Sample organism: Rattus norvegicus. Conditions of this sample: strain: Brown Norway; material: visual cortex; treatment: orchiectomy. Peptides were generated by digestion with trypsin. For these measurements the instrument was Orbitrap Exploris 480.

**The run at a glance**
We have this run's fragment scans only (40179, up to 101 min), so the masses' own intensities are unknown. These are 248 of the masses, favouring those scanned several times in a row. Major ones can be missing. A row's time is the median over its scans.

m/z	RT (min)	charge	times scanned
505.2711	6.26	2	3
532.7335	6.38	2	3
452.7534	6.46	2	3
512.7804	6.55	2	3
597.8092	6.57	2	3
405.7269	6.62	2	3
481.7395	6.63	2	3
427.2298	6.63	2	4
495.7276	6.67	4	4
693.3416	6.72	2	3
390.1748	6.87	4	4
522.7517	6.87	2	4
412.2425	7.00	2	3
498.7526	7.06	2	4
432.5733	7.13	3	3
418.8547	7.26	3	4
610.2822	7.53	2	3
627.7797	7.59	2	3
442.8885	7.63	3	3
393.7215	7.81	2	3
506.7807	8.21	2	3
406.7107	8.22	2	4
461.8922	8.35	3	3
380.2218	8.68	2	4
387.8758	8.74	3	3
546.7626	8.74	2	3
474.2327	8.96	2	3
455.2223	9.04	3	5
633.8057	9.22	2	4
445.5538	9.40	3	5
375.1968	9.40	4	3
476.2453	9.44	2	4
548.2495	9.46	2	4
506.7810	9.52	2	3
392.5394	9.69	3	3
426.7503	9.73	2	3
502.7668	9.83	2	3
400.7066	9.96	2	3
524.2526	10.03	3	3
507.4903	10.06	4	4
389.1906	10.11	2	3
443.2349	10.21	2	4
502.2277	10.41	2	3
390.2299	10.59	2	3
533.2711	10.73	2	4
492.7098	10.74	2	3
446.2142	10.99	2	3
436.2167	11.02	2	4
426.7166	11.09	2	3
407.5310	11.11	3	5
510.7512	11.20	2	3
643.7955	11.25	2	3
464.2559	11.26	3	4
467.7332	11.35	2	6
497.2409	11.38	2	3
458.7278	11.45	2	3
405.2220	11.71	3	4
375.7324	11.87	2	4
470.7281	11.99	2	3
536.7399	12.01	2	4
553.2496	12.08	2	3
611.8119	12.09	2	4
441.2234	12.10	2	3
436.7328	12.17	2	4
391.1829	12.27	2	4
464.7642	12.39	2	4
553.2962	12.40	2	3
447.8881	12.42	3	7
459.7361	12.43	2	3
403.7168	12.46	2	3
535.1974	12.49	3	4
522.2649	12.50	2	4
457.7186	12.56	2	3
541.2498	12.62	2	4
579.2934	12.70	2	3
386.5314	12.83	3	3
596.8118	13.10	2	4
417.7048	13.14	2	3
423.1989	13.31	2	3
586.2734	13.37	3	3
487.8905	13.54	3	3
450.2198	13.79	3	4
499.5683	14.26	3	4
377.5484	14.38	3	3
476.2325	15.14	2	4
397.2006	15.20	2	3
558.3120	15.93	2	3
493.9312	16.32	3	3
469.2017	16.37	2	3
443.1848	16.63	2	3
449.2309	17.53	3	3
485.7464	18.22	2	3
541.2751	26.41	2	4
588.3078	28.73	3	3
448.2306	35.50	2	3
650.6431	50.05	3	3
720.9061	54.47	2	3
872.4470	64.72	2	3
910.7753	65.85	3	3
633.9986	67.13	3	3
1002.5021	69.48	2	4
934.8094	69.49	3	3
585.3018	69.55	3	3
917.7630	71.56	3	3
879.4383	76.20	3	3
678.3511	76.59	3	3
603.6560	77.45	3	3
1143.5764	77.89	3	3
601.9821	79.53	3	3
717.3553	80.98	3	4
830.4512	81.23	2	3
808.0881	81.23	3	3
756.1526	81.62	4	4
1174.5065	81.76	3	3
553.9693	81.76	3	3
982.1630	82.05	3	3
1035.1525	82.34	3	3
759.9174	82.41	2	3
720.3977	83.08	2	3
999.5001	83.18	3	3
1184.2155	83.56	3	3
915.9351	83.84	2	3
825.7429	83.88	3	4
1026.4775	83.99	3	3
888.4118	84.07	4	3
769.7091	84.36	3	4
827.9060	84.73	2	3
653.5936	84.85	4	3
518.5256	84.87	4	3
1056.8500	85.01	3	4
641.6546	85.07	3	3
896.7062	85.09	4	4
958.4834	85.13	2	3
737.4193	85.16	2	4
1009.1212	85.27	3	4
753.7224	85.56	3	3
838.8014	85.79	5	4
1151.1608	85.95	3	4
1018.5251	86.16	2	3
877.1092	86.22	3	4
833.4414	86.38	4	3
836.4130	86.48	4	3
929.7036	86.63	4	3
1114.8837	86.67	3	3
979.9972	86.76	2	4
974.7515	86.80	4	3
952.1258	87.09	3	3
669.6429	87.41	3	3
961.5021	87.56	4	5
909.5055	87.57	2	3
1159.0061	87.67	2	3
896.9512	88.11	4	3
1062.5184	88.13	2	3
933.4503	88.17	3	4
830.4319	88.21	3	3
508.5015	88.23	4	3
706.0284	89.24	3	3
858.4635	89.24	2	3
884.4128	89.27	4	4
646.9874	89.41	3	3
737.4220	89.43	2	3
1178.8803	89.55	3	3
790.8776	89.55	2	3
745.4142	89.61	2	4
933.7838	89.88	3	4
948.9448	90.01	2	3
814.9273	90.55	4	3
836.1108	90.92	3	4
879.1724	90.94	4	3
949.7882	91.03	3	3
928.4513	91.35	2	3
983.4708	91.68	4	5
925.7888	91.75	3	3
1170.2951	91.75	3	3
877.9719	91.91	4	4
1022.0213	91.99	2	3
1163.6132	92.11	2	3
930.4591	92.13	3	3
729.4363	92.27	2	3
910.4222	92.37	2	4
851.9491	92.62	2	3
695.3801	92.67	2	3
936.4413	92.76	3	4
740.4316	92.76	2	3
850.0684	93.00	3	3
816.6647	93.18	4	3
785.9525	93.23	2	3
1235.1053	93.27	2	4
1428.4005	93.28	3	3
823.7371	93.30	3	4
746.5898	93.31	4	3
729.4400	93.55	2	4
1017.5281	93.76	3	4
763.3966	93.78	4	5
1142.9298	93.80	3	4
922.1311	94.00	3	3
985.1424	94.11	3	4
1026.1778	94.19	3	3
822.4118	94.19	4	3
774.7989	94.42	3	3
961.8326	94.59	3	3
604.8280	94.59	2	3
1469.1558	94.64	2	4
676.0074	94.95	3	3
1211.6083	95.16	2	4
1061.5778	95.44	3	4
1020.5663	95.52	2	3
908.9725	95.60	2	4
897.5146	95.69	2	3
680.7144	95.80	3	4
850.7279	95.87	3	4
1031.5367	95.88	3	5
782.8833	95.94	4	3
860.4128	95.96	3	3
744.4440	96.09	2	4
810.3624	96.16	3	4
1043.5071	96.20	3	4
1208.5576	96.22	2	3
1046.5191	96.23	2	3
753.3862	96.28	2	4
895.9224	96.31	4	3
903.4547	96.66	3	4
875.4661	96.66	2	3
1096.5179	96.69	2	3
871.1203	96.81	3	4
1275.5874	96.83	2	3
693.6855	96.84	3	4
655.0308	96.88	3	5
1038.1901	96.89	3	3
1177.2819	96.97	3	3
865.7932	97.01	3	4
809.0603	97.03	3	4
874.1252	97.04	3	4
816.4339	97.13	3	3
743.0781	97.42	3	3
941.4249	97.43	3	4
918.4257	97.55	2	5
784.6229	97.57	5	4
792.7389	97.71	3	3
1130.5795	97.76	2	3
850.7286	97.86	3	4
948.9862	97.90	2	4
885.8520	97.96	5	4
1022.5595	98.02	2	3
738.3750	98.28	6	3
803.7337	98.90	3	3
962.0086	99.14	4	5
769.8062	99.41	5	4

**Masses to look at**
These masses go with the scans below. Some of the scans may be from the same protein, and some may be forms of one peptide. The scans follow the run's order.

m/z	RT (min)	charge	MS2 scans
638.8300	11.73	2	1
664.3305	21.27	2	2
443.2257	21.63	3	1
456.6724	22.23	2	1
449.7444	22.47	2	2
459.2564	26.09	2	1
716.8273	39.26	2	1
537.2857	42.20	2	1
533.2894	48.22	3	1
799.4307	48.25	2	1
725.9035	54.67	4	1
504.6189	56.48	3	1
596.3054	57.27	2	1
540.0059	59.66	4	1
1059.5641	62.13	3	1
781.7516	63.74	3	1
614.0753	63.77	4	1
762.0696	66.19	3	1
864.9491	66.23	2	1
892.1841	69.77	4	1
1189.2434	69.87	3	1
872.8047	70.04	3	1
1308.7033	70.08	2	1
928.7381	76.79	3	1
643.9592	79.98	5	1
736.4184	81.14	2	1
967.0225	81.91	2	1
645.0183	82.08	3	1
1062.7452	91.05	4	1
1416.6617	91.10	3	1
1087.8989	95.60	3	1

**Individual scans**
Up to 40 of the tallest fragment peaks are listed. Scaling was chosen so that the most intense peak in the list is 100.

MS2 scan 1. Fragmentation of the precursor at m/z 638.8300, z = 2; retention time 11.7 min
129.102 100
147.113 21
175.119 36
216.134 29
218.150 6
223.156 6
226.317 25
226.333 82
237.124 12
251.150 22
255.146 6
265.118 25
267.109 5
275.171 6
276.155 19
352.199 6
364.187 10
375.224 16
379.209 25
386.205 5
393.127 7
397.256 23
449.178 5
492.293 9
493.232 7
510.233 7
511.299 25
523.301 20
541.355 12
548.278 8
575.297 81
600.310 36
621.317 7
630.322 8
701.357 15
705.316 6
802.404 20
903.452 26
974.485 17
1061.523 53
Peptide candidates: {"SKSATTTPSGSPR": 0.99}
Source protein: AP2-associated protein kinase 1 (Aak1, P0C1X8)
Marked peaks:
129.102 100 none
147.113 21 none
175.119 36 y1
216.134 29 b2
218.150 6 none
223.156 6 none
226.317 25 none
226.333 82 none
237.124 12 none
251.150 22 none
255.146 6 y2-17
265.118 25 none
267.109 5 none
275.171 6 a3
276.155 19 none
352.199 6 none
364.187 10 none
375.224 16 none
379.209 25 none
386.205 5 none
393.127 7 none
397.256 23 none
449.178 5 none
492.293 9 none
493.232 7 none
510.233 7 none
511.299 25 none
523.301 20 none
541.355 12 none
548.278 8 none
575.297 81 none
600.310 36 y6
621.317 7 none
630.322 8 none
701.357 15 y7
705.316 6 none
802.404 20 y8
903.452 26 y9
974.485 17 y10
1061.523 53 y11

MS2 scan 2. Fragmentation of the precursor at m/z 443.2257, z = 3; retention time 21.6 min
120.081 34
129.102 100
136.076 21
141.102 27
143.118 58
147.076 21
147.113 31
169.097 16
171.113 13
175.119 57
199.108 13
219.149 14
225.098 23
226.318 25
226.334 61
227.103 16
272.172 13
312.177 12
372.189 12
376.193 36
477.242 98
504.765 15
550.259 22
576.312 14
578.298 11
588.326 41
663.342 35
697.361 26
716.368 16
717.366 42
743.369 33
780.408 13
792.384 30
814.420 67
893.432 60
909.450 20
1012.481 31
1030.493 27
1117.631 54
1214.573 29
Peptide candidates: {"LPSHTESVTSNR": 0.99}
Source protein: AP2-associated protein kinase 1 (Aak1, P0C1X8)
Marked peaks:
120.081 34 none
129.102 100 none
136.076 21 none
141.102 27 none
143.118 58 none
147.076 21 none
147.113 31 none
169.097 16 none
171.113 13 none
175.119 57 y1
199.108 13 none
219.149 14 none
225.098 23 none
226.318 25 none
226.334 61 none
227.103 16 none
272.172 13 none
312.177 12 none
372.189 12 none
376.193 36 y3
477.242 98 y4
504.765 15 none
550.259 22 y10-18^2
576.312 14 y5
578.298 11 none
588.326 41 none
663.342 35 y6
697.361 26 none
716.368 16 none
717.366 42 none
743.369 33 none
780.408 13 none
792.384 30 y7
814.420 67 none
893.432 60 y8
909.450 20 none
1012.481 31 y9-18
1030.493 27 y9
1117.631 54 none
1214.573 29 y11

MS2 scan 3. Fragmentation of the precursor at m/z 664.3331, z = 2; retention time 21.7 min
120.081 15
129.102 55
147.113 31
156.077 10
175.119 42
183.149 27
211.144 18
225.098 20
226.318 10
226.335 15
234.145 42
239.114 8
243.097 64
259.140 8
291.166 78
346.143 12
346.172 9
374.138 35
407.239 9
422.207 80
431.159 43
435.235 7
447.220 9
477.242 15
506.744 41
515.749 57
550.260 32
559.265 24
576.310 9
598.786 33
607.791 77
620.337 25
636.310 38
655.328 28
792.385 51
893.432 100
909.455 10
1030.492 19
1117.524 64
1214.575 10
Same neutral mass as scan 2, at another charge and at about the same time. Recurring here: that scan's y1, y4, y5, y7, y8, y9 and y11.
Peptide candidates: {"LPSHTESVTSNR": 0.99}
Source protein: AP2-associated protein kinase 1 (Aak1, P0C1X8)
Marked peaks:
120.081 15 none
129.102 55 none
147.113 31 none
156.077 10 none
175.119 42 y1
183.149 27 a2
211.144 18 b2
225.098 20 internal SH
226.318 10 none
226.335 15 none
234.145 42 none
239.114 8 internal HT
243.097 64 none
259.140 8 none
291.166 78 none
346.143 12 none
346.172 9 none
374.138 35 none
407.239 9 a4
422.207 80 none
431.159 43 none
435.235 7 b4
447.220 9 y8^2
477.242 15 y4
506.744 41 y9-18^2
515.749 57 y9^2
550.260 32 y10-18^2
559.265 24 y10^2
576.310 9 y5
598.786 33 y11-18^2
607.791 77 y11^2
620.337 25 none
636.310 38 none
655.328 28 precursor-18^2
792.385 51 y7
893.432 100 y8
909.455 10 none
1030.492 19 y9
1117.524 64 y10
1214.575 10 y11

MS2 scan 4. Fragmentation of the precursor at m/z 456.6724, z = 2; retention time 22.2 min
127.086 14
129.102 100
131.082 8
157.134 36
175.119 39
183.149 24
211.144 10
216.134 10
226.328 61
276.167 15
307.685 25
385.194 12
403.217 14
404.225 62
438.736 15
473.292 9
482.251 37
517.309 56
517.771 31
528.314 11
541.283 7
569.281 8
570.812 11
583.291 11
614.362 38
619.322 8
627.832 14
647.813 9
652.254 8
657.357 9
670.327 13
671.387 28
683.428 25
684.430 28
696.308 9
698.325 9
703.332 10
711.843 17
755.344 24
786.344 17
Peptide candidates: {"MEAC[+57.0215]MDR": 0.90}
Source protein: Guanine nucleotide-binding protein subunit gamma (Gng4, A0A8I6AF64)
Marked peaks:
127.086 14 none
129.102 100 none
131.082 8 none
157.134 36 none
175.119 39 y1
183.149 24 none
211.144 10 none
216.134 10 none
226.328 61 none
276.167 15 none
307.685 25 none
385.194 12 none
403.217 14 none
404.225 62 none
438.736 15 none
473.292 9 none
482.251 37 none
517.309 56 none
517.771 31 none
528.314 11 none
541.283 7 none
569.281 8 none
570.812 11 none
583.291 11 none
614.362 38 none
619.322 8 none
627.832 14 none
647.813 9 none
652.254 8 y5
657.357 9 none
670.327 13 none
671.387 28 none
683.428 25 none
684.430 28 none
696.308 9 none
698.325 9 none
703.332 10 none
711.843 17 none
755.344 24 none
786.344 17 none

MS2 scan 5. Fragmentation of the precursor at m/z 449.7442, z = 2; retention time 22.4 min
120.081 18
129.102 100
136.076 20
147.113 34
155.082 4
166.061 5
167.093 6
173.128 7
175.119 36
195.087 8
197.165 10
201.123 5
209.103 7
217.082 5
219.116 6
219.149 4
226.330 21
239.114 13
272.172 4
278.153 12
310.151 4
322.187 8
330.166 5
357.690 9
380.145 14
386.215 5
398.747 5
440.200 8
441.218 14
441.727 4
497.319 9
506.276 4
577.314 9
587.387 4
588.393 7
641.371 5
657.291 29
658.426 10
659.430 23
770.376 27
Peptide candidates: {"KKSNYMK": 0.95}
Source protein: C-C motif chemokine 25 (Ccl25, A6KQ79)
Marked peaks:
120.081 18 none
129.102 100 y1-18
136.076 20 imm Y
147.113 34 y1
155.082 4 none
166.061 5 none
167.093 6 none
173.128 7 none
175.119 36 none
195.087 8 none
197.165 10 none
201.123 5 none
209.103 7 none
217.082 5 none
219.116 6 none
219.149 4 none
226.330 21 none
239.114 13 none
272.172 4 none
278.153 12 y2
310.151 4 none
322.187 8 none
330.166 5 none
357.690 9 none
380.145 14 none
386.215 5 none
398.747 5 none
440.200 8 none
441.218 14 y3
441.727 4 none
497.319 9 none
506.276 4 none
577.314 9 none
587.387 4 none
588.393 7 none
641.371 5 none
657.291 29 none
658.426 10 none
659.430 23 none
770.376 27 y6

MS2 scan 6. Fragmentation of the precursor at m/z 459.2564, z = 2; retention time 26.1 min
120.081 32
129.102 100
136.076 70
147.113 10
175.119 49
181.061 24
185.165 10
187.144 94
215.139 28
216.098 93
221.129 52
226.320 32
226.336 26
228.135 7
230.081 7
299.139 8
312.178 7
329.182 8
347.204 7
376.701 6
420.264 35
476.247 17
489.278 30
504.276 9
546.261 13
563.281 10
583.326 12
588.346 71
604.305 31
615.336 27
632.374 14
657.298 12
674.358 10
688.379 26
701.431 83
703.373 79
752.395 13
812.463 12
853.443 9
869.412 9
Peptide candidates: {"TIVQEATR": 0.99}
Source protein: Delta-1-pyrroline-5-carboxylate dehydrogenase, mitochondrial (Aldh4a1, P0C2X9)
Marked peaks:
120.081 32 none
129.102 100 none
136.076 70 none
147.113 10 none
175.119 49 y1
181.061 24 none
185.165 10 none
187.144 94 a2
215.139 28 b2
216.098 93 none
221.129 52 none
226.320 32 none
226.336 26 none
228.135 7 none
230.081 7 none
299.139 8 none
312.178 7 none
329.182 8 none
347.204 7 y3
376.701 6 none
420.264 35 none
476.247 17 y4
489.278 30 none
504.276 9 none
546.261 13 none
563.281 10 none
583.326 12 none
588.346 71 none
604.305 31 y5
615.336 27 none
632.374 14 none
657.298 12 none
674.358 10 none
688.379 26 none
701.431 83 none
703.373 79 y6
752.395 13 none
812.463 12 none
853.443 9 none
869.412 9 none

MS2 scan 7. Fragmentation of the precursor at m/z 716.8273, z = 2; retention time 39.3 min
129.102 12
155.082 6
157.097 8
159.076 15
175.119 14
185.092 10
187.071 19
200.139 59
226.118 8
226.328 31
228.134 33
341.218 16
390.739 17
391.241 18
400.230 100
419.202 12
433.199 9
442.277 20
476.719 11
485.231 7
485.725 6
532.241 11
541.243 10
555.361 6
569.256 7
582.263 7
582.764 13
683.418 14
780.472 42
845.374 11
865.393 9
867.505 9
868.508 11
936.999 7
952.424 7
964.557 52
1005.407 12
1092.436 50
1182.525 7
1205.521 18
Peptide candidates: {"NLLSC[+57.0215]ENSDPGAR": 0.99}
Source protein: Glutamate decarboxylase 1 (Gad1, P18088)
Marked peaks:
129.102 12 none
155.082 6 internal PG
157.097 8 none
159.076 15 none
175.119 14 y1
185.092 10 none
187.071 19 none
200.139 59 a2
226.118 8 internal PGA
226.328 31 none
228.134 33 b2
341.218 16 b3
390.739 17 none
391.241 18 none
400.230 100 y4
419.202 12 none
433.199 9 none
442.277 20 none
476.719 11 none
485.231 7 none
485.725 6 none
532.241 11 none
541.243 10 none
555.361 6 none
569.256 7 none
582.263 7 none
582.764 13 none
683.418 14 none
780.472 42 none
845.374 11 y8
865.393 9 none
867.505 9 none
868.508 11 none
936.999 7 none
952.424 7 none
964.557 52 none
1005.407 12 y9
1092.436 50 y10
1182.525 7 none
1205.521 18 y11

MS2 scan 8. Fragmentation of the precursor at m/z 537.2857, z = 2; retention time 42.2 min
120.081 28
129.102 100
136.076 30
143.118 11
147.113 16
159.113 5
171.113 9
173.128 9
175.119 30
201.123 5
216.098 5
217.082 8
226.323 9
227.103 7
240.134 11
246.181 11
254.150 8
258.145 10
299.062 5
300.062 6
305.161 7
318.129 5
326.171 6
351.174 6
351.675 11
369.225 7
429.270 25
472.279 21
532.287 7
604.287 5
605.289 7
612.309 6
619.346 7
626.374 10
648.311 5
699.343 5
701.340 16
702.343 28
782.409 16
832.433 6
Peptide candidates: {"YKYFPEVK": 0.99}
Source protein: Glutamate decarboxylase 1 (Gad1, P18088)
Marked peaks:
120.081 28 imm F
129.102 100 y1-18
136.076 30 imm Y
143.118 11 none
147.113 16 y1
159.113 5 none
171.113 9 none
173.128 9 none
175.119 30 none
201.123 5 none
216.098 5 none
217.082 8 none
226.323 9 none
227.103 7 none
240.134 11 none
246.181 11 y2
254.150 8 none
258.145 10 none
299.062 5 none
300.062 6 none
305.161 7 none
318.129 5 none
326.171 6 internal PEV
351.174 6 none
351.675 11 none
369.225 7 none
429.270 25 none
472.279 21 y4
532.287 7 none
604.287 5 none
605.289 7 none
612.309 6 none
619.346 7 y5
626.374 10 none
648.311 5 none
699.343 5 none
701.340 16 none
702.343 28 none
782.409 16 y6
832.433 6 none

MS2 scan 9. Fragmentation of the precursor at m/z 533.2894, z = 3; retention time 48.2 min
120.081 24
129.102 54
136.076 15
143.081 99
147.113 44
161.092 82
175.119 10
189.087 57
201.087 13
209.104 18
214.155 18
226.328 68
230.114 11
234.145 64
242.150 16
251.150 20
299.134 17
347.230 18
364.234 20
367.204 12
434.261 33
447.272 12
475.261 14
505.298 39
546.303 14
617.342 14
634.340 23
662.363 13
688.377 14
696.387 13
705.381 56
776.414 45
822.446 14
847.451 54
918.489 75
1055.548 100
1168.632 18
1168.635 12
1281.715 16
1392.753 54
Peptide candidates: {"STQLLHAAAAEASLSK": 0.99}
Source protein: AP2-associated protein kinase 1 (Aak1, P0C1X8)
Marked peaks:
120.081 24 none
129.102 54 y1-18
136.076 15 none
143.081 99 internal AA
147.113 44 y1
161.092 82 a2
175.119 10 none
189.087 57 b2
201.087 13 internal AE
209.104 18 internal HA
214.155 18 internal QL-28
226.328 68 none
230.114 11 internal TQ
234.145 64 y2
242.150 16 internal QL
251.150 20 internal LH
299.134 17 b3-18
347.230 18 y3
364.234 20 internal LLH
367.204 12 b7-18^2
434.261 33 y4
447.272 12 none
475.261 14 none
505.298 39 y5
546.303 14 none
617.342 14 none
634.340 23 y6
662.363 13 b6-18
688.377 14 none
696.387 13 y14-18^2
705.381 56 y7
776.414 45 y8
822.446 14 b8
847.451 54 y9
918.489 75 y10
1055.548 100 y11
1168.632 18 y12
1168.635 12 none
1281.715 16 y13
1392.753 54 y14-17

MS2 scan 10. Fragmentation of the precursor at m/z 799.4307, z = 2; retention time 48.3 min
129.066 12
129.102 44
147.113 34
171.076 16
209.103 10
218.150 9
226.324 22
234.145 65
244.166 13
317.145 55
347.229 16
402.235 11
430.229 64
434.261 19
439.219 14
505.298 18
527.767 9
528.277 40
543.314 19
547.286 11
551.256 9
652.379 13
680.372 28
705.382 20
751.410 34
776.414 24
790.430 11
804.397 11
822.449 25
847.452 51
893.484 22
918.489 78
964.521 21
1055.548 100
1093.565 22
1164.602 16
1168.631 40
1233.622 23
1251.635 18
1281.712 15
The same neutral mass as scan 9, at another charge and at about the same time. Recurring here: scan 9's y5, y7, y8, y9, y10, y11, y12 and y13.
Peptide candidates: {"STQLLHAAAAEASLSK": 0.99}
Source protein: AP2-associated protein kinase 1 (Aak1, P0C1X8)
Marked peaks:
129.066 12 none
129.102 44 y1-18
147.113 34 y1
171.076 16 b2-18
209.103 10 internal HA
218.150 9 none
226.324 22 none
234.145 65 y2
244.166 13 none
317.145 55 b3
347.229 16 y3
402.235 11 a4
430.229 64 b4
434.261 19 y4
439.219 14 none
505.298 18 y5
527.767 9 none
528.277 40 y11^2
543.314 19 b5
547.286 11 b11^2
551.256 9 none
652.379 13 a6
680.372 28 b6
705.382 20 y7
751.410 34 b7
776.414 24 y8
790.430 11 precursor-18^2
804.397 11 none
822.449 25 b8
847.452 51 y9
893.484 22 b9
918.489 78 y10
964.521 21 b10
1055.548 100 y11
1093.565 22 b11
1164.602 16 b12
1168.631 40 y12
1233.622 23 b13-18
1251.635 18 b13
1281.712 15 y13

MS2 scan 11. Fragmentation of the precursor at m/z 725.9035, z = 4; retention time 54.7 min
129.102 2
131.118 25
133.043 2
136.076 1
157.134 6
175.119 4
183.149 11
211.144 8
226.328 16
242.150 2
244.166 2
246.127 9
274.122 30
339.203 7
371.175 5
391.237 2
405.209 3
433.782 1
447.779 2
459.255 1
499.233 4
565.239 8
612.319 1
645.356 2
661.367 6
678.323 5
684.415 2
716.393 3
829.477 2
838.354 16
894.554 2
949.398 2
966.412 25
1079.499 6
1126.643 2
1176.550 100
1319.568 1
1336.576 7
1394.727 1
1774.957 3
Peptide candidates: {"KRATVQPLPQATGPSNQPSLLASVSQPK": 0.90}
Source protein: AP2-associated protein kinase 1 (Aak1, P0C1X8)
Marked peaks:
129.102 2 y1-18
131.118 25 none
133.043 2 none
136.076 1 none
157.134 6 none
175.119 4 none
183.149 11 none
211.144 8 none
226.328 16 none
242.150 2 none
244.166 2 y2
246.127 9 none
274.122 30 none
339.203 7 none
371.175 5 none
391.237 2 b7^2
405.209 3 none
433.782 1 none
447.779 2 b8^2
459.255 1 y4
499.233 4 none
565.239 8 none
612.319 1 none
645.356 2 y6
661.367 6 none
678.323 5 none
684.415 2 b6
716.393 3 y7
829.477 2 y8
838.354 16 none
894.554 2 b8
949.398 2 none
966.412 25 none
1079.499 6 none
1126.643 2 y11
1176.550 100 none
1319.568 1 none
1336.576 7 none
1394.727 1 none
1774.957 3 b17

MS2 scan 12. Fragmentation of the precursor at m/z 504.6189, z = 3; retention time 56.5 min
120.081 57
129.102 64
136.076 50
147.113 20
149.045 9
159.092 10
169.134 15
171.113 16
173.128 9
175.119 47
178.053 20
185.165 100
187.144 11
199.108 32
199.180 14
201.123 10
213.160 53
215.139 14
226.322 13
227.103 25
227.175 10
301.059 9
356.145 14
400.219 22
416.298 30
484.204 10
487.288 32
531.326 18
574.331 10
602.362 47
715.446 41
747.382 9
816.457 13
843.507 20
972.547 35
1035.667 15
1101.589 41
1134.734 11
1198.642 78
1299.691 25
Peptide candidates: {"VLTPEEQLADKLR": 0.99}
Source protein: Eukaryotic translation initiation factor 3 subunit J (Eif3j, A0JPM9)
Marked peaks:
120.081 57 none
129.102 64 none
136.076 50 none
147.113 20 none
149.045 9 none
159.092 10 none
169.134 15 none
171.113 16 internal TP-28
173.128 9 none
175.119 47 y1
178.053 20 none
185.165 100 a2
187.144 11 internal LT-28
199.108 32 internal TP
199.180 14 none
201.123 10 none
213.160 53 b2
215.139 14 internal LT
226.322 13 none
227.103 25 internal PE
227.175 10 none
301.059 9 none
356.145 14 internal PEE
400.219 22 y10^3
416.298 30 y3
484.204 10 internal PEEQ
487.288 32 none
531.326 18 y4
574.331 10 none
602.362 47 y5
715.446 41 y6
747.382 9 none
816.457 13 none
843.507 20 y7
972.547 35 y8
1035.667 15 none
1101.589 41 y9
1134.734 11 none
1198.642 78 y10
1299.691 25 y11

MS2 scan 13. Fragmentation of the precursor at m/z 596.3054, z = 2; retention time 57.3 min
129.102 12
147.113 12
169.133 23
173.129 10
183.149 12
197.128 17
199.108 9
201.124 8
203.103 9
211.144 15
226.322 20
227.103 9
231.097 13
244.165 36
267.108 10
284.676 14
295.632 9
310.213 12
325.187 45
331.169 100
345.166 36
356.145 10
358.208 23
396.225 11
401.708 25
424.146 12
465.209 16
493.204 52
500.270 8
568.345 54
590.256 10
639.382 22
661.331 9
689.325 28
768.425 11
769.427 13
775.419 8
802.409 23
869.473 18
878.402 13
Peptide candidates: {"SLISMEEINR": 0.90}
Source protein: Translin-associated protein X (Tsnax, Q9JHB5)
Marked peaks:
129.102 12 none
147.113 12 none
169.133 23 none
173.129 10 a2
183.149 12 none
197.128 17 none
199.108 9 none
201.124 8 b2
203.103 9 none
211.144 15 none
226.322 20 none
227.103 9 none
231.097 13 none
244.165 36 none
267.108 10 none
284.676 14 none
295.632 9 none
310.213 12 none
325.187 45 none
331.169 100 none
345.166 36 none
356.145 10 none
358.208 23 none
396.225 11 none
401.708 25 none
424.146 12 none
465.209 16 none
493.204 52 none
500.270 8 none
568.345 54 none
590.256 10 none
639.382 22 none
661.331 9 b6
689.325 28 none
768.425 11 none
769.427 13 none
775.419 8 none
802.409 23 none
869.473 18 none
878.402 13 y7

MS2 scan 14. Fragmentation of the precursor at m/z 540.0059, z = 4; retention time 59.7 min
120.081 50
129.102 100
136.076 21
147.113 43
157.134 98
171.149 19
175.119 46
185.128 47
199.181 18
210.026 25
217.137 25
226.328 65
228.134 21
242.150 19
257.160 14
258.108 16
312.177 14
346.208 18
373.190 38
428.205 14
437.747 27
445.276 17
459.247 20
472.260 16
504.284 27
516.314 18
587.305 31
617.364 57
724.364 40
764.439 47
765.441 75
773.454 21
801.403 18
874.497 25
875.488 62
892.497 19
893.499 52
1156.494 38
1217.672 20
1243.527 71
Peptide candidates: {"MLQVAQELSGEDMHQFHR at M+1": 0.99}
Source protein: Translin-associated protein X (Tsnax, Q9JHB5)
Marked peaks:
120.081 50 imm F
129.102 100 none
136.076 21 none
147.113 43 none
157.134 98 none
171.149 19 none
175.119 46 y1
185.128 47 none
199.181 18 none
210.026 25 none
217.137 25 a2
226.328 65 none
228.134 21 none
242.150 19 none
257.160 14 none
258.108 16 none
312.177 14 y2
346.208 18 none
373.190 38 b3
428.205 14 y6^2
437.747 27 none
445.276 17 none
459.247 20 y3
472.260 16 b4
504.284 27 none
516.314 18 none
587.305 31 y4
617.364 57 none
724.364 40 y5
764.439 47 none
765.441 75 none
773.454 21 none
801.403 18 none
874.497 25 none
875.488 62 none
892.497 19 none
893.499 52 none
1156.494 38 y9
1217.672 20 none
1243.527 71 y10

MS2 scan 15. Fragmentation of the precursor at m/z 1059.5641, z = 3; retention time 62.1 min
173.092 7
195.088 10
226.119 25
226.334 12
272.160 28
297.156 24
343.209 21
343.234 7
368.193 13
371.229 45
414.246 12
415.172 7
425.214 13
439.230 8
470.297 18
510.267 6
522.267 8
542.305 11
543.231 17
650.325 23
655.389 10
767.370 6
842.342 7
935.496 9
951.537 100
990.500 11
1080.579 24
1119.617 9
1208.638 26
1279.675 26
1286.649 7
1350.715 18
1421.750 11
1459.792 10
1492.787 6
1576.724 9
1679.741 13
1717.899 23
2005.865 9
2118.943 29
Peptide candidates: {"TAVVVPQPQAQPATAPQAAAAQEPAQIQAPAR": 0.99}
Source protein: a variant or close relative of AP2-associated protein kinase 1 (Aak1, P0C1X8)
Marked peaks:
173.092 7 b2
195.088 10 none
226.119 25 internal PQ
226.334 12 none
272.160 28 b3
297.156 24 internal PQA
343.209 21 y3
343.234 7 a4
368.193 13 internal AQPA
371.229 45 b4
414.246 12 y4
415.172 7 none
425.214 13 internal QPQA
439.230 8 internal PQAAA
470.297 18 b5
510.267 6 internal PQAAAA
522.267 8 internal PQPQA
542.305 11 y5
543.231 17 none
650.325 23 internal PQPQAQ
655.389 10 y6
767.370 6 none
842.342 7 none
935.496 9 none
951.537 100 y9
990.500 11 none
1080.579 24 y10
1119.617 9 b11
1208.638 26 y11
1279.675 26 y12
1286.649 7 none
1350.715 18 y13
1421.750 11 y14
1459.792 10 b15
1492.787 6 y15
1576.724 9 none
1679.741 13 none
1717.899 23 y17
2005.865 9 none
2118.943 29 none

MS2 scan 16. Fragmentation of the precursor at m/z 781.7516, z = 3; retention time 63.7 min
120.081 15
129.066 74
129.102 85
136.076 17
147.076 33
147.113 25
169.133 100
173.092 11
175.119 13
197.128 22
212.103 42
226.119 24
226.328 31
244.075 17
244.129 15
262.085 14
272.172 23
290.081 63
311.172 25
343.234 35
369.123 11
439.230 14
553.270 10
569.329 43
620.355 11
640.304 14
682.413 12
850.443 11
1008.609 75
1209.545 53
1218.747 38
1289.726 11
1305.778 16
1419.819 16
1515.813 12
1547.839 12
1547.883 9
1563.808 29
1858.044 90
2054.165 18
Peptide candidates: {"EC[+57.0215]PVPNVQNSPIPTKLPEPVK": 0.99}
Source protein: AP2-associated protein kinase 1 (Aak1, P0C1X8)
Marked peaks:
120.081 15 none
129.066 74 none
129.102 85 y1-18
136.076 17 none
147.076 33 none
147.113 25 y1
169.133 100 none
173.092 11 none
175.119 13 none
197.128 22 none
212.103 42 none
226.119 24 none
226.328 31 none
244.075 17 none
244.129 15 none
262.085 14 a2
272.172 23 none
290.081 63 b2
311.172 25 internal VPN
343.234 35 y3
369.123 11 b3-18
439.230 14 internal PNVQ
553.270 10 internal PNVQN
569.329 43 y5
620.355 11 none
640.304 14 internal PNVQNS
682.413 12 y6
850.443 11 none
1008.609 75 y9
1209.545 53 none
1218.747 38 y11
1289.726 11 none
1305.778 16 y12
1419.819 16 y13
1515.813 12 none
1547.839 12 none
1547.883 9 y14
1563.808 29 none
1858.044 90 y17
2054.165 18 y19

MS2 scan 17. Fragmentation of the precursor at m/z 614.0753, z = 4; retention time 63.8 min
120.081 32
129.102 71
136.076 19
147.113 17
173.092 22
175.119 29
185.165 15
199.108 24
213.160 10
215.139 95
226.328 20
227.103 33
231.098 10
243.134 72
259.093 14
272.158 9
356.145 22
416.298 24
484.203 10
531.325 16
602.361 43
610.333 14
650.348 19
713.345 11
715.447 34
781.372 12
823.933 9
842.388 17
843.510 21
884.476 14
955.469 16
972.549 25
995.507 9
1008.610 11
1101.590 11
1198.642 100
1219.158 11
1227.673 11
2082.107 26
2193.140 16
Relative to scan 12, this peptide measures about 941.44 Da heavier. Recurring here: scan 12's y3, y4, y5, y6, y7, y8, y9 and y10.
Peptide candidates: {"LEEPEESKVLTPEEQLADKLR": 0.99}
Source protein: Eukaryotic translation initiation factor 3 subunit J (Eif3j, A0JPM9)
Marked peaks:
120.081 32 none
129.102 71 none
136.076 19 none
147.113 17 none
173.092 22 none
175.119 29 y1
185.165 15 internal VL-28
199.108 24 internal TP
213.160 10 internal VL
215.139 95 a2
226.328 20 none
227.103 33 internal EP
231.098 10 internal EE-28
243.134 72 b2
259.093 14 internal EE
272.158 9 none
356.145 22 internal EEP
416.298 24 y3
484.203 10 internal PEEQ
531.325 16 y4
602.361 43 y5
610.333 14 none
650.348 19 y11^2
713.345 11 none
715.447 34 y6
781.372 12 none
823.933 9 none
842.388 17 none
843.510 21 y7
884.476 14 none
955.469 16 none
972.549 25 y8
995.507 9 none
1008.610 11 none
1101.590 11 y9
1198.642 100 y10
1219.158 11 none
1227.673 11 none
2082.107 26 y18
2193.140 16 y19-18

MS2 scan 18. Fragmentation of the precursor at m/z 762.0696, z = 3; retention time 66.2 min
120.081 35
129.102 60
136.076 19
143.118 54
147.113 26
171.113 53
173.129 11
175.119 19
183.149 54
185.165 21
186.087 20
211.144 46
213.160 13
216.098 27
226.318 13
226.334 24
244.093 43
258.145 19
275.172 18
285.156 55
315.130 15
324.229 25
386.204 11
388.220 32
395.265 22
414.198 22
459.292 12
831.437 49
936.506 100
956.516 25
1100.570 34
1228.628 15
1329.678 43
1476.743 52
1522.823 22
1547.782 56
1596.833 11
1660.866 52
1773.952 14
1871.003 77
Peptide candidates: {"VANEPILAFTQGSPERDALQK": 0.99}
Source protein: Delta-1-pyrroline-5-carboxylate dehydrogenase, mitochondrial (Aldh4a1, P0C2X9)
Marked peaks:
120.081 35 imm F
129.102 60 y1-18
136.076 19 none
143.118 54 a2
147.113 26 y1
171.113 53 b2
173.129 11 none
175.119 19 none
183.149 54 internal PI-28
185.165 21 none
186.087 20 internal AN
211.144 46 internal PI
213.160 13 none
216.098 27 internal NE-28
226.318 13 none
226.334 24 none
244.093 43 internal NE
258.145 19 y2-17
275.172 18 y2
285.156 55 b3
315.130 15 internal ANE
324.229 25 internal PIL
386.204 11 a4
388.220 32 none
395.265 22 internal PILA
414.198 22 b4
459.292 12 y4
831.437 49 none
936.506 100 none
956.516 25 y8
1100.570 34 y10
1228.628 15 y11
1329.678 43 y12
1476.743 52 y13
1522.823 22 none
1547.782 56 y14
1596.833 11 none
1660.866 52 y15
1773.952 14 y16
1871.003 77 y17

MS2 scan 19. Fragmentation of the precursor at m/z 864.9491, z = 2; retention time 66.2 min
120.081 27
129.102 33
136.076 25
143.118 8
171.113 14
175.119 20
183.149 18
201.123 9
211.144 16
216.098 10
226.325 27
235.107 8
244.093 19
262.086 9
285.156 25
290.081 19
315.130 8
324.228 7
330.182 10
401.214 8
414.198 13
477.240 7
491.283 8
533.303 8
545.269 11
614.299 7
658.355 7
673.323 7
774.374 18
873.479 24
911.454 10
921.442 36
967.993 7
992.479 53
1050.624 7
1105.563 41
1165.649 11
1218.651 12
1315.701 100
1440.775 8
Relative to scan 18, the neutral mass is about 555.30 Da lighter. The peaks in common include that scan's b2, b3 and b4. Moved by the same mass: scan 18's y8 to 401.214 (y3 here), y10 to 545.269 (y5 here), y11 to 673.323 (y6 here), y12 to 774.374 (y7 here), y13 to 921.442 (y8 here).
Peptide candidates: {"VANEPILAFTQGSPER": 0.99}
Source protein: Delta-1-pyrroline-5-carboxylate dehydrogenase, mitochondrial (Aldh4a1, P0C2X9)
Marked peaks:
120.081 27 imm F
129.102 33 none
136.076 25 none
143.118 8 a2
171.113 14 b2
175.119 20 y1
183.149 18 internal PI-28
201.123 9 none
211.144 16 internal PI
216.098 10 internal NE-28
226.325 27 none
235.107 8 none
244.093 19 internal NE
262.086 9 none
285.156 25 b3
290.081 19 none
315.130 8 internal ANE
324.228 7 internal PIL
330.182 10 none
401.214 8 y3
414.198 13 b4
477.240 7 none
491.283 8 none
533.303 8 none
545.269 11 y5
614.299 7 none
658.355 7 y12^2
673.323 7 y6
774.374 18 y7
873.479 24 none
911.454 10 none
921.442 36 y8
967.993 7 none
992.479 53 y9
1050.624 7 none
1105.563 41 y10
1165.649 11 none
1218.651 12 y11
1315.701 100 y12
1440.775 8 none
Likely also present: C[+57.0215]EFQDAYVLLSEKK/2 at m/z 865.43, with b2 290.081, y4 491.283, y9 1050.624, y10 1165.649, y12 1440.775

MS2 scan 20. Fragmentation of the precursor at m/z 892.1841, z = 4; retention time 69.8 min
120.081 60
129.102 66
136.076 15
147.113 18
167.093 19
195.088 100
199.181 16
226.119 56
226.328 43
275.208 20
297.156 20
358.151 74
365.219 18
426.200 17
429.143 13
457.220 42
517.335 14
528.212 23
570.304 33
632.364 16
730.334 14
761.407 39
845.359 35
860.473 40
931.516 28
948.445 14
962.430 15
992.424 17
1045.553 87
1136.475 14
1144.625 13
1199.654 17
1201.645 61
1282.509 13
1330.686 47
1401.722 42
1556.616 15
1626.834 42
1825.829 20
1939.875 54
Peptide candidates: {"GHYVLC[+57.0215]DFGSATNKFQNPQAEGVNAVEDEIKK": 0.99}
Source protein: AP2-associated protein kinase 1 (Aak1, P0C1X8)
Marked peaks:
120.081 60 imm F
129.102 66 y1-18
136.076 15 imm Y
147.113 18 y1
167.093 19 a2
195.088 100 b2
199.181 16 none
226.119 56 internal PQ
226.328 43 none
275.208 20 y2
297.156 20 internal PQA
358.151 74 b3
365.219 18 none
426.200 17 internal PQAE
429.143 13 none
457.220 42 b4
517.335 14 y4
528.212 23 none
570.304 33 b5
632.364 16 y5
730.334 14 b6
761.407 39 y6
845.359 35 b7
860.473 40 y7
931.516 28 y8
948.445 14 none
962.430 15 none
992.424 17 b8
1045.553 87 y9
1136.475 14 b10
1144.625 13 y10
1199.654 17 none
1201.645 61 y11
1282.509 13 none
1330.686 47 y12
1401.722 42 y13
1556.616 15 none
1626.834 42 y15
1825.829 20 b16
1939.875 54 b17

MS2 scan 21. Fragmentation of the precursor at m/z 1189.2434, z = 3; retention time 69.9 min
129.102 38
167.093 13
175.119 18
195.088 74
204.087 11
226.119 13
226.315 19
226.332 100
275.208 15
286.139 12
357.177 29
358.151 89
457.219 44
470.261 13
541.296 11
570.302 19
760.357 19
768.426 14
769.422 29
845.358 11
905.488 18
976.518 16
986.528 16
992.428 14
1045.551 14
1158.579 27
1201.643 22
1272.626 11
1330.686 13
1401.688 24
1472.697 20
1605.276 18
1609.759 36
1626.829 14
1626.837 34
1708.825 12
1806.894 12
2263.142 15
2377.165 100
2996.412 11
The same neutral mass as scan 20, at another charge and at about the same time. The peaks in common include that scan's b5, b7, b8, y2, y9, y11, y12 and y15.
Peptide candidates: {"GHYVLC[+57.0215]DFGSATNKFQNPQAEGVNAVEDEIKK": 0.90}
Source protein: AP2-associated protein kinase 1 (Aak1, P0C1X8)
Marked peaks:
129.102 38 y1-18
167.093 13 a2
175.119 18 none
195.088 74 b2
204.087 11 none
226.119 13 none
226.315 19 none
226.332 100 none
275.208 15 y2
286.139 12 internal EGV
357.177 29 internal AEGV
358.151 89 b3
457.219 44 b4
470.261 13 none
541.296 11 none
570.302 19 b5
760.357 19 none
768.426 14 none
769.422 29 none
845.358 11 b7
905.488 18 none
976.518 16 none
986.528 16 none
992.428 14 b8
1045.551 14 y9
1158.579 27 none
1201.643 22 y11
1272.626 11 none
1330.686 13 y12
1401.688 24 none
1472.697 20 none
1605.276 18 none
1609.759 36 none
1626.829 14 none
1626.837 34 y15
1708.825 12 none
1806.894 12 none
2263.142 15 none
2377.165 100 none
2996.412 11 y27

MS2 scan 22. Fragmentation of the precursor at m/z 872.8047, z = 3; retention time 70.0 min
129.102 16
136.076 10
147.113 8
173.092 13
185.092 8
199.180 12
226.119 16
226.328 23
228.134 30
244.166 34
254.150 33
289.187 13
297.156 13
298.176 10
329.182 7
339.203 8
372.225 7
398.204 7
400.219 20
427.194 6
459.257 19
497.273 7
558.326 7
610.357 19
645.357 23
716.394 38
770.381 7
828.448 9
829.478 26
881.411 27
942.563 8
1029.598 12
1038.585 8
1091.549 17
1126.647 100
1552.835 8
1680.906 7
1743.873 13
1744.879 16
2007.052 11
Against scan 11, this peptide measures about 284.19 Da lighter. The peaks in common include that scan's y2, y4, y6, y7, y8 and y11. Moved by the same mass: that scan's b6 to 400.219 (b4 here), b8 to 610.357 (b6 here).
Peptide candidates: {"ATVQPLPQATGPSNQPSLLASVSQPK": 0.99}
Source protein: AP2-associated protein kinase 1 (Aak1, P0C1X8)
Marked peaks:
129.102 16 y1-18
136.076 10 none
147.113 8 y1
173.092 13 b2
185.092 8 internal PS
199.180 12 none
226.119 16 internal QP
226.328 23 none
228.134 30 internal VQ
244.166 34 y2
254.150 33 b3-18
289.187 13 none
297.156 13 internal PQA
298.176 10 internal PSL
329.182 7 internal TVQ
339.203 8 internal QPL
372.225 7 y3
398.204 7 internal PQAT
400.219 20 b4
427.194 6 internal PSNQ
459.257 19 y4
497.273 7 b5
558.326 7 y5
610.357 19 b6
645.357 23 y6
716.394 38 y7
770.381 7 none
828.448 9 none
829.478 26 y8
881.411 27 none
942.563 8 y9
1029.598 12 y10
1038.585 8 none
1091.549 17 none
1126.647 100 y11
1552.835 8 y15
1680.906 7 none
1743.873 13 none
1744.879 16 none
2007.052 11 y20

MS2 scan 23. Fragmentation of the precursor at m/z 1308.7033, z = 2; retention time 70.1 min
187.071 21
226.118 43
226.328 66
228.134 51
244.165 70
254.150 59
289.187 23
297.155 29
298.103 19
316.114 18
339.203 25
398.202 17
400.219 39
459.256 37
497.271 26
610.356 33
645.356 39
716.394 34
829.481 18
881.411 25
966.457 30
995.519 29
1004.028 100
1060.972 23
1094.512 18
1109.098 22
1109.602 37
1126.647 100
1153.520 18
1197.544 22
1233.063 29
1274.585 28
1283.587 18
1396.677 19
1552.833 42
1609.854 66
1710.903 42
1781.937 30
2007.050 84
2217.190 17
Same neutral mass as scan 22, at another charge and at about the same time. Shared peaks include scan 22's y2, y4, y6, y7, y8, y11, y15 and y20.
Peptide candidates: {"ATVQPLPQATGPSNQPSLLASVSQPK": 0.99}
Source protein: AP2-associated protein kinase 1 (Aak1, P0C1X8)
Marked peaks:
187.071 21 none
226.118 43 internal QP
226.328 66 none
228.134 51 internal VQ
244.165 70 y2
254.150 59 b3-18
289.187 23 none
297.155 29 internal PQA
298.103 19 none
316.114 18 none
339.203 25 internal QPL
398.202 17 internal PQAT
400.219 39 b4
459.256 37 y4
497.271 26 b5
610.356 33 b6
645.356 39 y6
716.394 34 y7
829.481 18 y8
881.411 25 none
966.457 30 none
995.519 29 y20-17^2
1004.028 100 y20^2
1060.972 23 none
1094.512 18 none
1109.098 22 y22^2
1109.602 37 y22^2 iso1
1126.647 100 y11
1153.520 18 none
1197.544 22 none
1233.063 29 none
1274.585 28 none
1283.587 18 none
1396.677 19 none
1552.833 42 y15
1609.854 66 y16
1710.903 42 y17
1781.937 30 y18
2007.050 84 y20
2217.190 17 y22

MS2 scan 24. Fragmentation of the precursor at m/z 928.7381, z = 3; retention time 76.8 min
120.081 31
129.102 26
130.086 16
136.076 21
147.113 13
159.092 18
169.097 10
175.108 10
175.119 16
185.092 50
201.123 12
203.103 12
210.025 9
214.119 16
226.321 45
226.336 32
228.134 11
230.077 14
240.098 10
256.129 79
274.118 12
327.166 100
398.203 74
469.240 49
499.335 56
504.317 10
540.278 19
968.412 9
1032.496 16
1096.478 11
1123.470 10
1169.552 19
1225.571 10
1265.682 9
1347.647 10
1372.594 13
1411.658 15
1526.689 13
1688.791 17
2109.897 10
Peptide candidates: {"[+42.0106]-AAAAAAAAGDSDSWDADTFSM[+15.9949]EDPVRK": 0.90}
Source protein: Eukaryotic translation initiation factor 3 subunit J (Eif3j, A0JPM9)
Marked peaks:
120.081 31 imm F
129.102 26 y1-18
130.086 16 y1-17
136.076 21 none
147.113 13 y1
159.092 18 imm W
169.097 10 none
175.108 10 none
175.119 16 none
185.092 50 b2
201.123 12 none
203.103 12 none
210.025 9 none
214.119 16 internal AAA
226.321 45 none
226.336 32 none
228.134 11 a3
230.077 14 none
240.098 10 none
256.129 79 b3
274.118 12 internal SW
327.166 100 b4
398.203 74 b5
469.240 49 b6
499.335 56 y4
504.317 10 none
540.278 19 b7
968.412 9 none
1032.496 16 none
1096.478 11 none
1123.470 10 none
1169.552 19 none
1225.571 10 none
1265.682 9 none
1347.647 10 y12-64
1372.594 13 none
1411.658 15 y12
1526.689 13 y13
1688.791 17 none
2109.897 10 y19-64

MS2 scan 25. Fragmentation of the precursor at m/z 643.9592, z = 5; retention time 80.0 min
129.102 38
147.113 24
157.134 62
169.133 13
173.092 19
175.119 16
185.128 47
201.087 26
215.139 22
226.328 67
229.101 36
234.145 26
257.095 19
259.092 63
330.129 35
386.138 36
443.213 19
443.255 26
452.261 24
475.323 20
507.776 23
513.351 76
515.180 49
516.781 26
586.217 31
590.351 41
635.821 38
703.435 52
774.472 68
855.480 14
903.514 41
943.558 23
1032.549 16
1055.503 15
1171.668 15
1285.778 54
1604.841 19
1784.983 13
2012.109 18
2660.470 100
Peptide candidates: {"LAEELPSLTHLNLSGNNLKDISTLEPLKR": 0.90}
Source protein: Acidic leucine-rich nuclear phosphoprotein 32 family member B (Anp32b, Q9EST6)
Marked peaks:
129.102 38 none
147.113 24 none
157.134 62 a2
169.133 13 none
173.092 19 none
175.119 16 y1
185.128 47 b2
201.087 26 none
215.139 22 none
226.328 67 none
229.101 36 none
234.145 26 none
257.095 19 none
259.092 63 none
330.129 35 internal AEE
386.138 36 none
443.213 19 b4
443.255 26 none
452.261 24 none
475.323 20 none
507.776 23 none
513.351 76 y4
515.180 49 none
516.781 26 none
586.217 31 none
590.351 41 none
635.821 38 none
703.435 52 none
774.472 68 none
855.480 14 none
903.514 41 none
943.558 23 y8
1032.549 16 none
1055.503 15 none
1171.668 15 y10
1285.778 54 none
1604.841 19 none
1784.983 13 y16
2012.109 18 y18
2660.470 100 y24

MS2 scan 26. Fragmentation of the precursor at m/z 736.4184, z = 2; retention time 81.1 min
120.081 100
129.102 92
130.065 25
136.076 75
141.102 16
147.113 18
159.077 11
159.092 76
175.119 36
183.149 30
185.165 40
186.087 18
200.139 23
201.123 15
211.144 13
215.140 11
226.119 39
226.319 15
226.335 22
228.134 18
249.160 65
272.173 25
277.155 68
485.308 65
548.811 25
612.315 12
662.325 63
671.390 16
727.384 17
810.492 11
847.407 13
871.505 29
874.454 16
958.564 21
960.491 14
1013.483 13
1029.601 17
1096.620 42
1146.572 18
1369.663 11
Peptide candidates: {"LYVPQSLWPQIK": 0.99}
Source protein: Delta-1-pyrroline-5-carboxylate dehydrogenase, mitochondrial (Aldh4a1, P0C2X9)
Marked peaks:
120.081 100 none
129.102 92 y1-18
130.065 25 none
136.076 75 imm Y
141.102 16 none
147.113 18 y1
159.077 11 none
159.092 76 imm W
175.119 36 none
183.149 30 none
185.165 40 none
186.087 18 none
200.139 23 none
201.123 15 none
211.144 13 none
215.140 11 none
226.119 39 none
226.319 15 none
226.335 22 none
228.134 18 none
249.160 65 a2
272.173 25 none
277.155 68 b2
485.308 65 y4
548.811 25 y9^2
612.315 12 internal PQSLW
662.325 63 none
671.390 16 y5
727.384 17 none
810.492 11 none
847.407 13 none
871.505 29 y7
874.454 16 none
958.564 21 none
960.491 14 none
1013.483 13 none
1029.601 17 none
1096.620 42 y9
1146.572 18 none
1369.663 11 none

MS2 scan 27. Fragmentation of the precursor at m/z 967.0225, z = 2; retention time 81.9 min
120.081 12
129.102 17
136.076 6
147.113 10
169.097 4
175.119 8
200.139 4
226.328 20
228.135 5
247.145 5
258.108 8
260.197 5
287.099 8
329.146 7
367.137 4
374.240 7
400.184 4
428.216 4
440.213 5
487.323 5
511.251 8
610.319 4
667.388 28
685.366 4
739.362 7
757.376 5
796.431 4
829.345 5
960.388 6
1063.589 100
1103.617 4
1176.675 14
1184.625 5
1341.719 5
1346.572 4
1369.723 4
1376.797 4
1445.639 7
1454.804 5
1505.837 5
Peptide candidates: {"ADAAVESLIPGLEPPVAQR": 0.99}
Source protein: AP2-associated protein kinase 1 (Aak1, P0C1X8)
Marked peaks:
120.081 12 none
129.102 17 none
136.076 6 none
147.113 10 none
169.097 4 none
175.119 8 y1
200.139 4 none
226.328 20 none
228.135 5 none
247.145 5 none
258.108 8 b3
260.197 5 none
287.099 8 none
329.146 7 b4
367.137 4 none
374.240 7 none
400.184 4 none
428.216 4 b5
440.213 5 none
487.323 5 none
511.251 8 none
610.319 4 none
667.388 28 y6
685.366 4 none
739.362 7 b8-18
757.376 5 b8
796.431 4 y7
829.345 5 none
960.388 6 none
1063.589 100 y10
1103.617 4 none
1176.675 14 y11
1184.625 5 none
1341.719 5 none
1346.572 4 none
1369.723 4 none
1376.797 4 y13
1445.639 7 none
1454.804 5 none
1505.837 5 y14

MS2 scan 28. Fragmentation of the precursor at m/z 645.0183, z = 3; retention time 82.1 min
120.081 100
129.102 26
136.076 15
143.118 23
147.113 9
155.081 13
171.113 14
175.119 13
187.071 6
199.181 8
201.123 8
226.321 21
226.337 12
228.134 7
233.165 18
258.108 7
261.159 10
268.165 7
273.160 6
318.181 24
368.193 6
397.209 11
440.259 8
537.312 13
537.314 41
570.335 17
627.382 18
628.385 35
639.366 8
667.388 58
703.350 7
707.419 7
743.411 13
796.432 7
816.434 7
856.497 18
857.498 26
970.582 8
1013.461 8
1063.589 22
Same neutral mass as scan 27, at another charge and at about the same time. Shared peaks include scan 27's b3, y1, y6, y7 and y10.
Peptide candidates: {"ADAAVESLIPGLEPPVAQR": 0.90}
Source protein: AP2-associated protein kinase 1 (Aak1, P0C1X8)
Marked peaks:
120.081 100 none
129.102 26 none
136.076 15 none
143.118 23 none
147.113 9 none
155.081 13 none
171.113 14 none
175.119 13 y1
187.071 6 b2
199.181 8 none
201.123 8 none
226.321 21 none
226.337 12 none
228.134 7 none
233.165 18 none
258.108 7 b3
261.159 10 none
268.165 7 none
273.160 6 none
318.181 24 none
368.193 6 none
397.209 11 none
440.259 8 none
537.312 13 none
537.314 41 none
570.335 17 y5
627.382 18 none
628.385 35 none
639.366 8 none
667.388 58 y6
703.350 7 none
707.419 7 none
743.411 13 none
796.432 7 y7
816.434 7 none
856.497 18 none
857.498 26 none
970.582 8 none
1013.461 8 none
1063.589 22 y10

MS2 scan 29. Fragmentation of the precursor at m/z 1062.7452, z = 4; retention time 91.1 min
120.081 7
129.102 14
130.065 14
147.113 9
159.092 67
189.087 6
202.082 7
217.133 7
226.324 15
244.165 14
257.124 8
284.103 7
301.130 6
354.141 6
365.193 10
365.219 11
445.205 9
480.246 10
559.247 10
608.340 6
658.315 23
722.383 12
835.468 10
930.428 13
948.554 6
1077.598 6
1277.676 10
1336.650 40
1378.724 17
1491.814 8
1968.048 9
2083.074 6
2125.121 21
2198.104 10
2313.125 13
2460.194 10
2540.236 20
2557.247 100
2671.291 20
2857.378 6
Peptide candidates: {"TSQQNVSNASEGSTWNPFDDDNFSKLTAEELLNKDFAK": 0.99}
Source protein: AP2-associated protein kinase 1 (Aak1, P0C1X8)
Marked peaks:
120.081 7 imm F
129.102 14 y1-18
130.065 14 none
147.113 9 y1
159.092 67 imm W
189.087 6 b2
202.082 7 internal SN
217.133 7 none
226.324 15 none
244.165 14 none
257.124 8 internal QQ
284.103 7 none
301.130 6 internal WN
354.141 6 none
365.193 10 none
365.219 11 y3
445.205 9 b4
480.246 10 y4
559.247 10 b5
608.340 6 y5
658.315 23 b6
722.383 12 y6
835.468 10 y7
930.428 13 b9
948.554 6 y8
1077.598 6 y9
1277.676 10 y11
1336.650 40 none
1378.724 17 y12
1491.814 8 y13
1968.048 9 y17
2083.074 6 y18
2125.121 21 none
2198.104 10 y19
2313.125 13 y20
2460.194 10 y21
2540.236 20 y22-17
2557.247 100 y22
2671.291 20 y23
2857.378 6 y24

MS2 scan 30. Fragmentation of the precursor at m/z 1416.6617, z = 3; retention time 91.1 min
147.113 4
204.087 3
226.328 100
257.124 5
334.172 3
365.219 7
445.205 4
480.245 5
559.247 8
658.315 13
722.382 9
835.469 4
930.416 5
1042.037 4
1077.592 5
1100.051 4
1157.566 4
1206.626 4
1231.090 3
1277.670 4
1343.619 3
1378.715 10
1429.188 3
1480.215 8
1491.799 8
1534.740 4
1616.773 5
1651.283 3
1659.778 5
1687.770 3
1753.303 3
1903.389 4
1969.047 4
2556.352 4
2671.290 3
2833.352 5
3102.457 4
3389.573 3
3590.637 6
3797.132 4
Same neutral mass as scan 29, at another charge and at about the same time. The peaks in common include scan 29's y4, y6, y7, y9, y11, y12, y13 and y23.
Peptide candidates: {"TSQQNVSNASEGSTWNPFDDDNFSKLTAEELLNKDFAK": 0.99}
Source protein: AP2-associated protein kinase 1 (Aak1, P0C1X8)
Marked peaks:
147.113 4 y1
204.087 3 none
226.328 100 none
257.124 5 internal QQ
334.172 3 none
365.219 7 y3
445.205 4 b4
480.245 5 y4
559.247 8 b5
658.315 13 b6
722.382 9 y6
835.469 4 y7
930.416 5 b9
1042.037 4 y18^2
1077.592 5 y9
1100.051 4 none
1157.566 4 none
1206.626 4 y10
1231.090 3 none
1277.670 4 y11
1343.619 3 none
1378.715 10 y12
1429.188 3 y24^2
1480.215 8 none
1491.799 8 y13
1534.740 4 none
1616.773 5 none
1651.283 3 none
1659.778 5 y29^2
1687.770 3 none
1753.303 3 none
1903.389 4 none
1969.047 4 none
2556.352 4 none
2671.290 3 y23
2833.352 5 none
3102.457 4 y27
3389.573 3 y30
3590.637 6 y32
3797.132 4 none

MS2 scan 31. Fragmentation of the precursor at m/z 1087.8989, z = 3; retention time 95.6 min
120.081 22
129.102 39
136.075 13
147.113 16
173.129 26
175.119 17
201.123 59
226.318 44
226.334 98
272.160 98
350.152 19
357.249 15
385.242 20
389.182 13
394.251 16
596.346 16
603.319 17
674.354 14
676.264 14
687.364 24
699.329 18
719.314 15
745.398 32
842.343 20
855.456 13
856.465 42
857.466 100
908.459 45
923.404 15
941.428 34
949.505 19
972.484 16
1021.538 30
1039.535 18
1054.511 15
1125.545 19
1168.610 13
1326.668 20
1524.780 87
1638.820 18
Peptide candidates: not identified

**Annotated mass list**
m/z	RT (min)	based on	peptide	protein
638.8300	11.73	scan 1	SKSATTTPSGSPR	Aak1
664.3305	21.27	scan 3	LPSHTESVTSNR	Aak1
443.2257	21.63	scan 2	LPSHTESVTSNR	Aak1
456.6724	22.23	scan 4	MEAC[+57.0215]MDR	Gng4
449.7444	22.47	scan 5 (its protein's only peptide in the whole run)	KKSNYMK	Ccl25 (rests on one peptide)
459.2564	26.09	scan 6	TIVQEATR	Aldh4a1
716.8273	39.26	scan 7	NLLSC[+57.0215]ENSDPGAR	Gad1
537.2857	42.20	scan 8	YKYFPEVK	Gad1
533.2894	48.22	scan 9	STQLLHAAAAEASLSK	Aak1
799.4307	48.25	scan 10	STQLLHAAAAEASLSK	Aak1
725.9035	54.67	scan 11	KRATVQPLPQATGPSNQPSLLASVSQPK	Aak1
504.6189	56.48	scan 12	VLTPEEQLADKLR	Eif3j
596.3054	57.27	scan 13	SLISMEEINR	Tsnax
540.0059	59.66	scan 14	MLQVAQELSGEDMHQFHR at M+1	Tsnax
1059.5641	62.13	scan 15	TAVVVPQPQAQPATAPQAAAAQEPAQIQAPAR	a variant or close relative of Aak1
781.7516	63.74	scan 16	EC[+57.0215]PVPNVQNSPIPTKLPEPVK	Aak1
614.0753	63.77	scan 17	LEEPEESKVLTPEEQLADKLR	Eif3j
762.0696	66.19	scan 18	VANEPILAFTQGSPERDALQK	Aldh4a1
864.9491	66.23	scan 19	VANEPILAFTQGSPER	Aldh4a1
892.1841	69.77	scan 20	GHYVLC[+57.0215]DFGSATNKFQNPQAEGVNAVEDEIKK	Aak1
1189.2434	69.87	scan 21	GHYVLC[+57.0215]DFGSATNKFQNPQAEGVNAVEDEIKK	Aak1
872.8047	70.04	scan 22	ATVQPLPQATGPSNQPSLLASVSQPK	Aak1
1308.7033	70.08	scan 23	ATVQPLPQATGPSNQPSLLASVSQPK	Aak1
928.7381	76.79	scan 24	[+42.0106]-AAAAAAAAGDSDSWDADTFSM[+15.9949]EDPVRK	Eif3j
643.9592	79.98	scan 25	LAEELPSLTHLNLSGNNLKDISTLEPLKR	Anp32b
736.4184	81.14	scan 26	LYVPQSLWPQIK	Aldh4a1
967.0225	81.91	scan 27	ADAAVESLIPGLEPPVAQR	Aak1
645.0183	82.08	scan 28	ADAAVESLIPGLEPPVAQR	Aak1
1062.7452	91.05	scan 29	TSQQNVSNASEGSTWNPFDDDNFSKLTAEELLNKDFAK	Aak1
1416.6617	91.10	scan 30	TSQQNVSNASEGSTWNPFDDDNFSKLTAEELLNKDFAK	Aak1
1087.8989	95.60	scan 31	unlabelled	-

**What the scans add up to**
- Scans 1, 2, 3, 9, 10, 11, 15, 16, 20, 21, 22, 23, 27, 28, 29 and 30: 10 peptides of AP2-associated protein kinase 1 (Aak1, P0C1X8) or of its close relatives.
- Scans 6, 18, 19 and 26: 4 peptides of Delta-1-pyrroline-5-carboxylate dehydrogenase, mitochondrial (Aldh4a1, P0C2X9). These scans cover residues 31-51, 353-364 and 487-494 of its 563 residues.
- Scans 7 and 8: 2 peptides of Glutamate decarboxylase 1 (Gad1, P18088). These scans cover residues 74-86 and 264-271 of its 593 residues.
- Scans 12, 17 and 24: 3 peptides of Eukaryotic translation initiation factor 3 subunit J (Eif3j, A0JPM9). These scans cover residues 2-28 and 100-120 of its 259 residues.
- Scans 13 and 14: 2 peptides of Translin-associated protein X (Tsnax, Q9JHB5). These scans cover residues 101-118 and 141-150 of its 290 residues.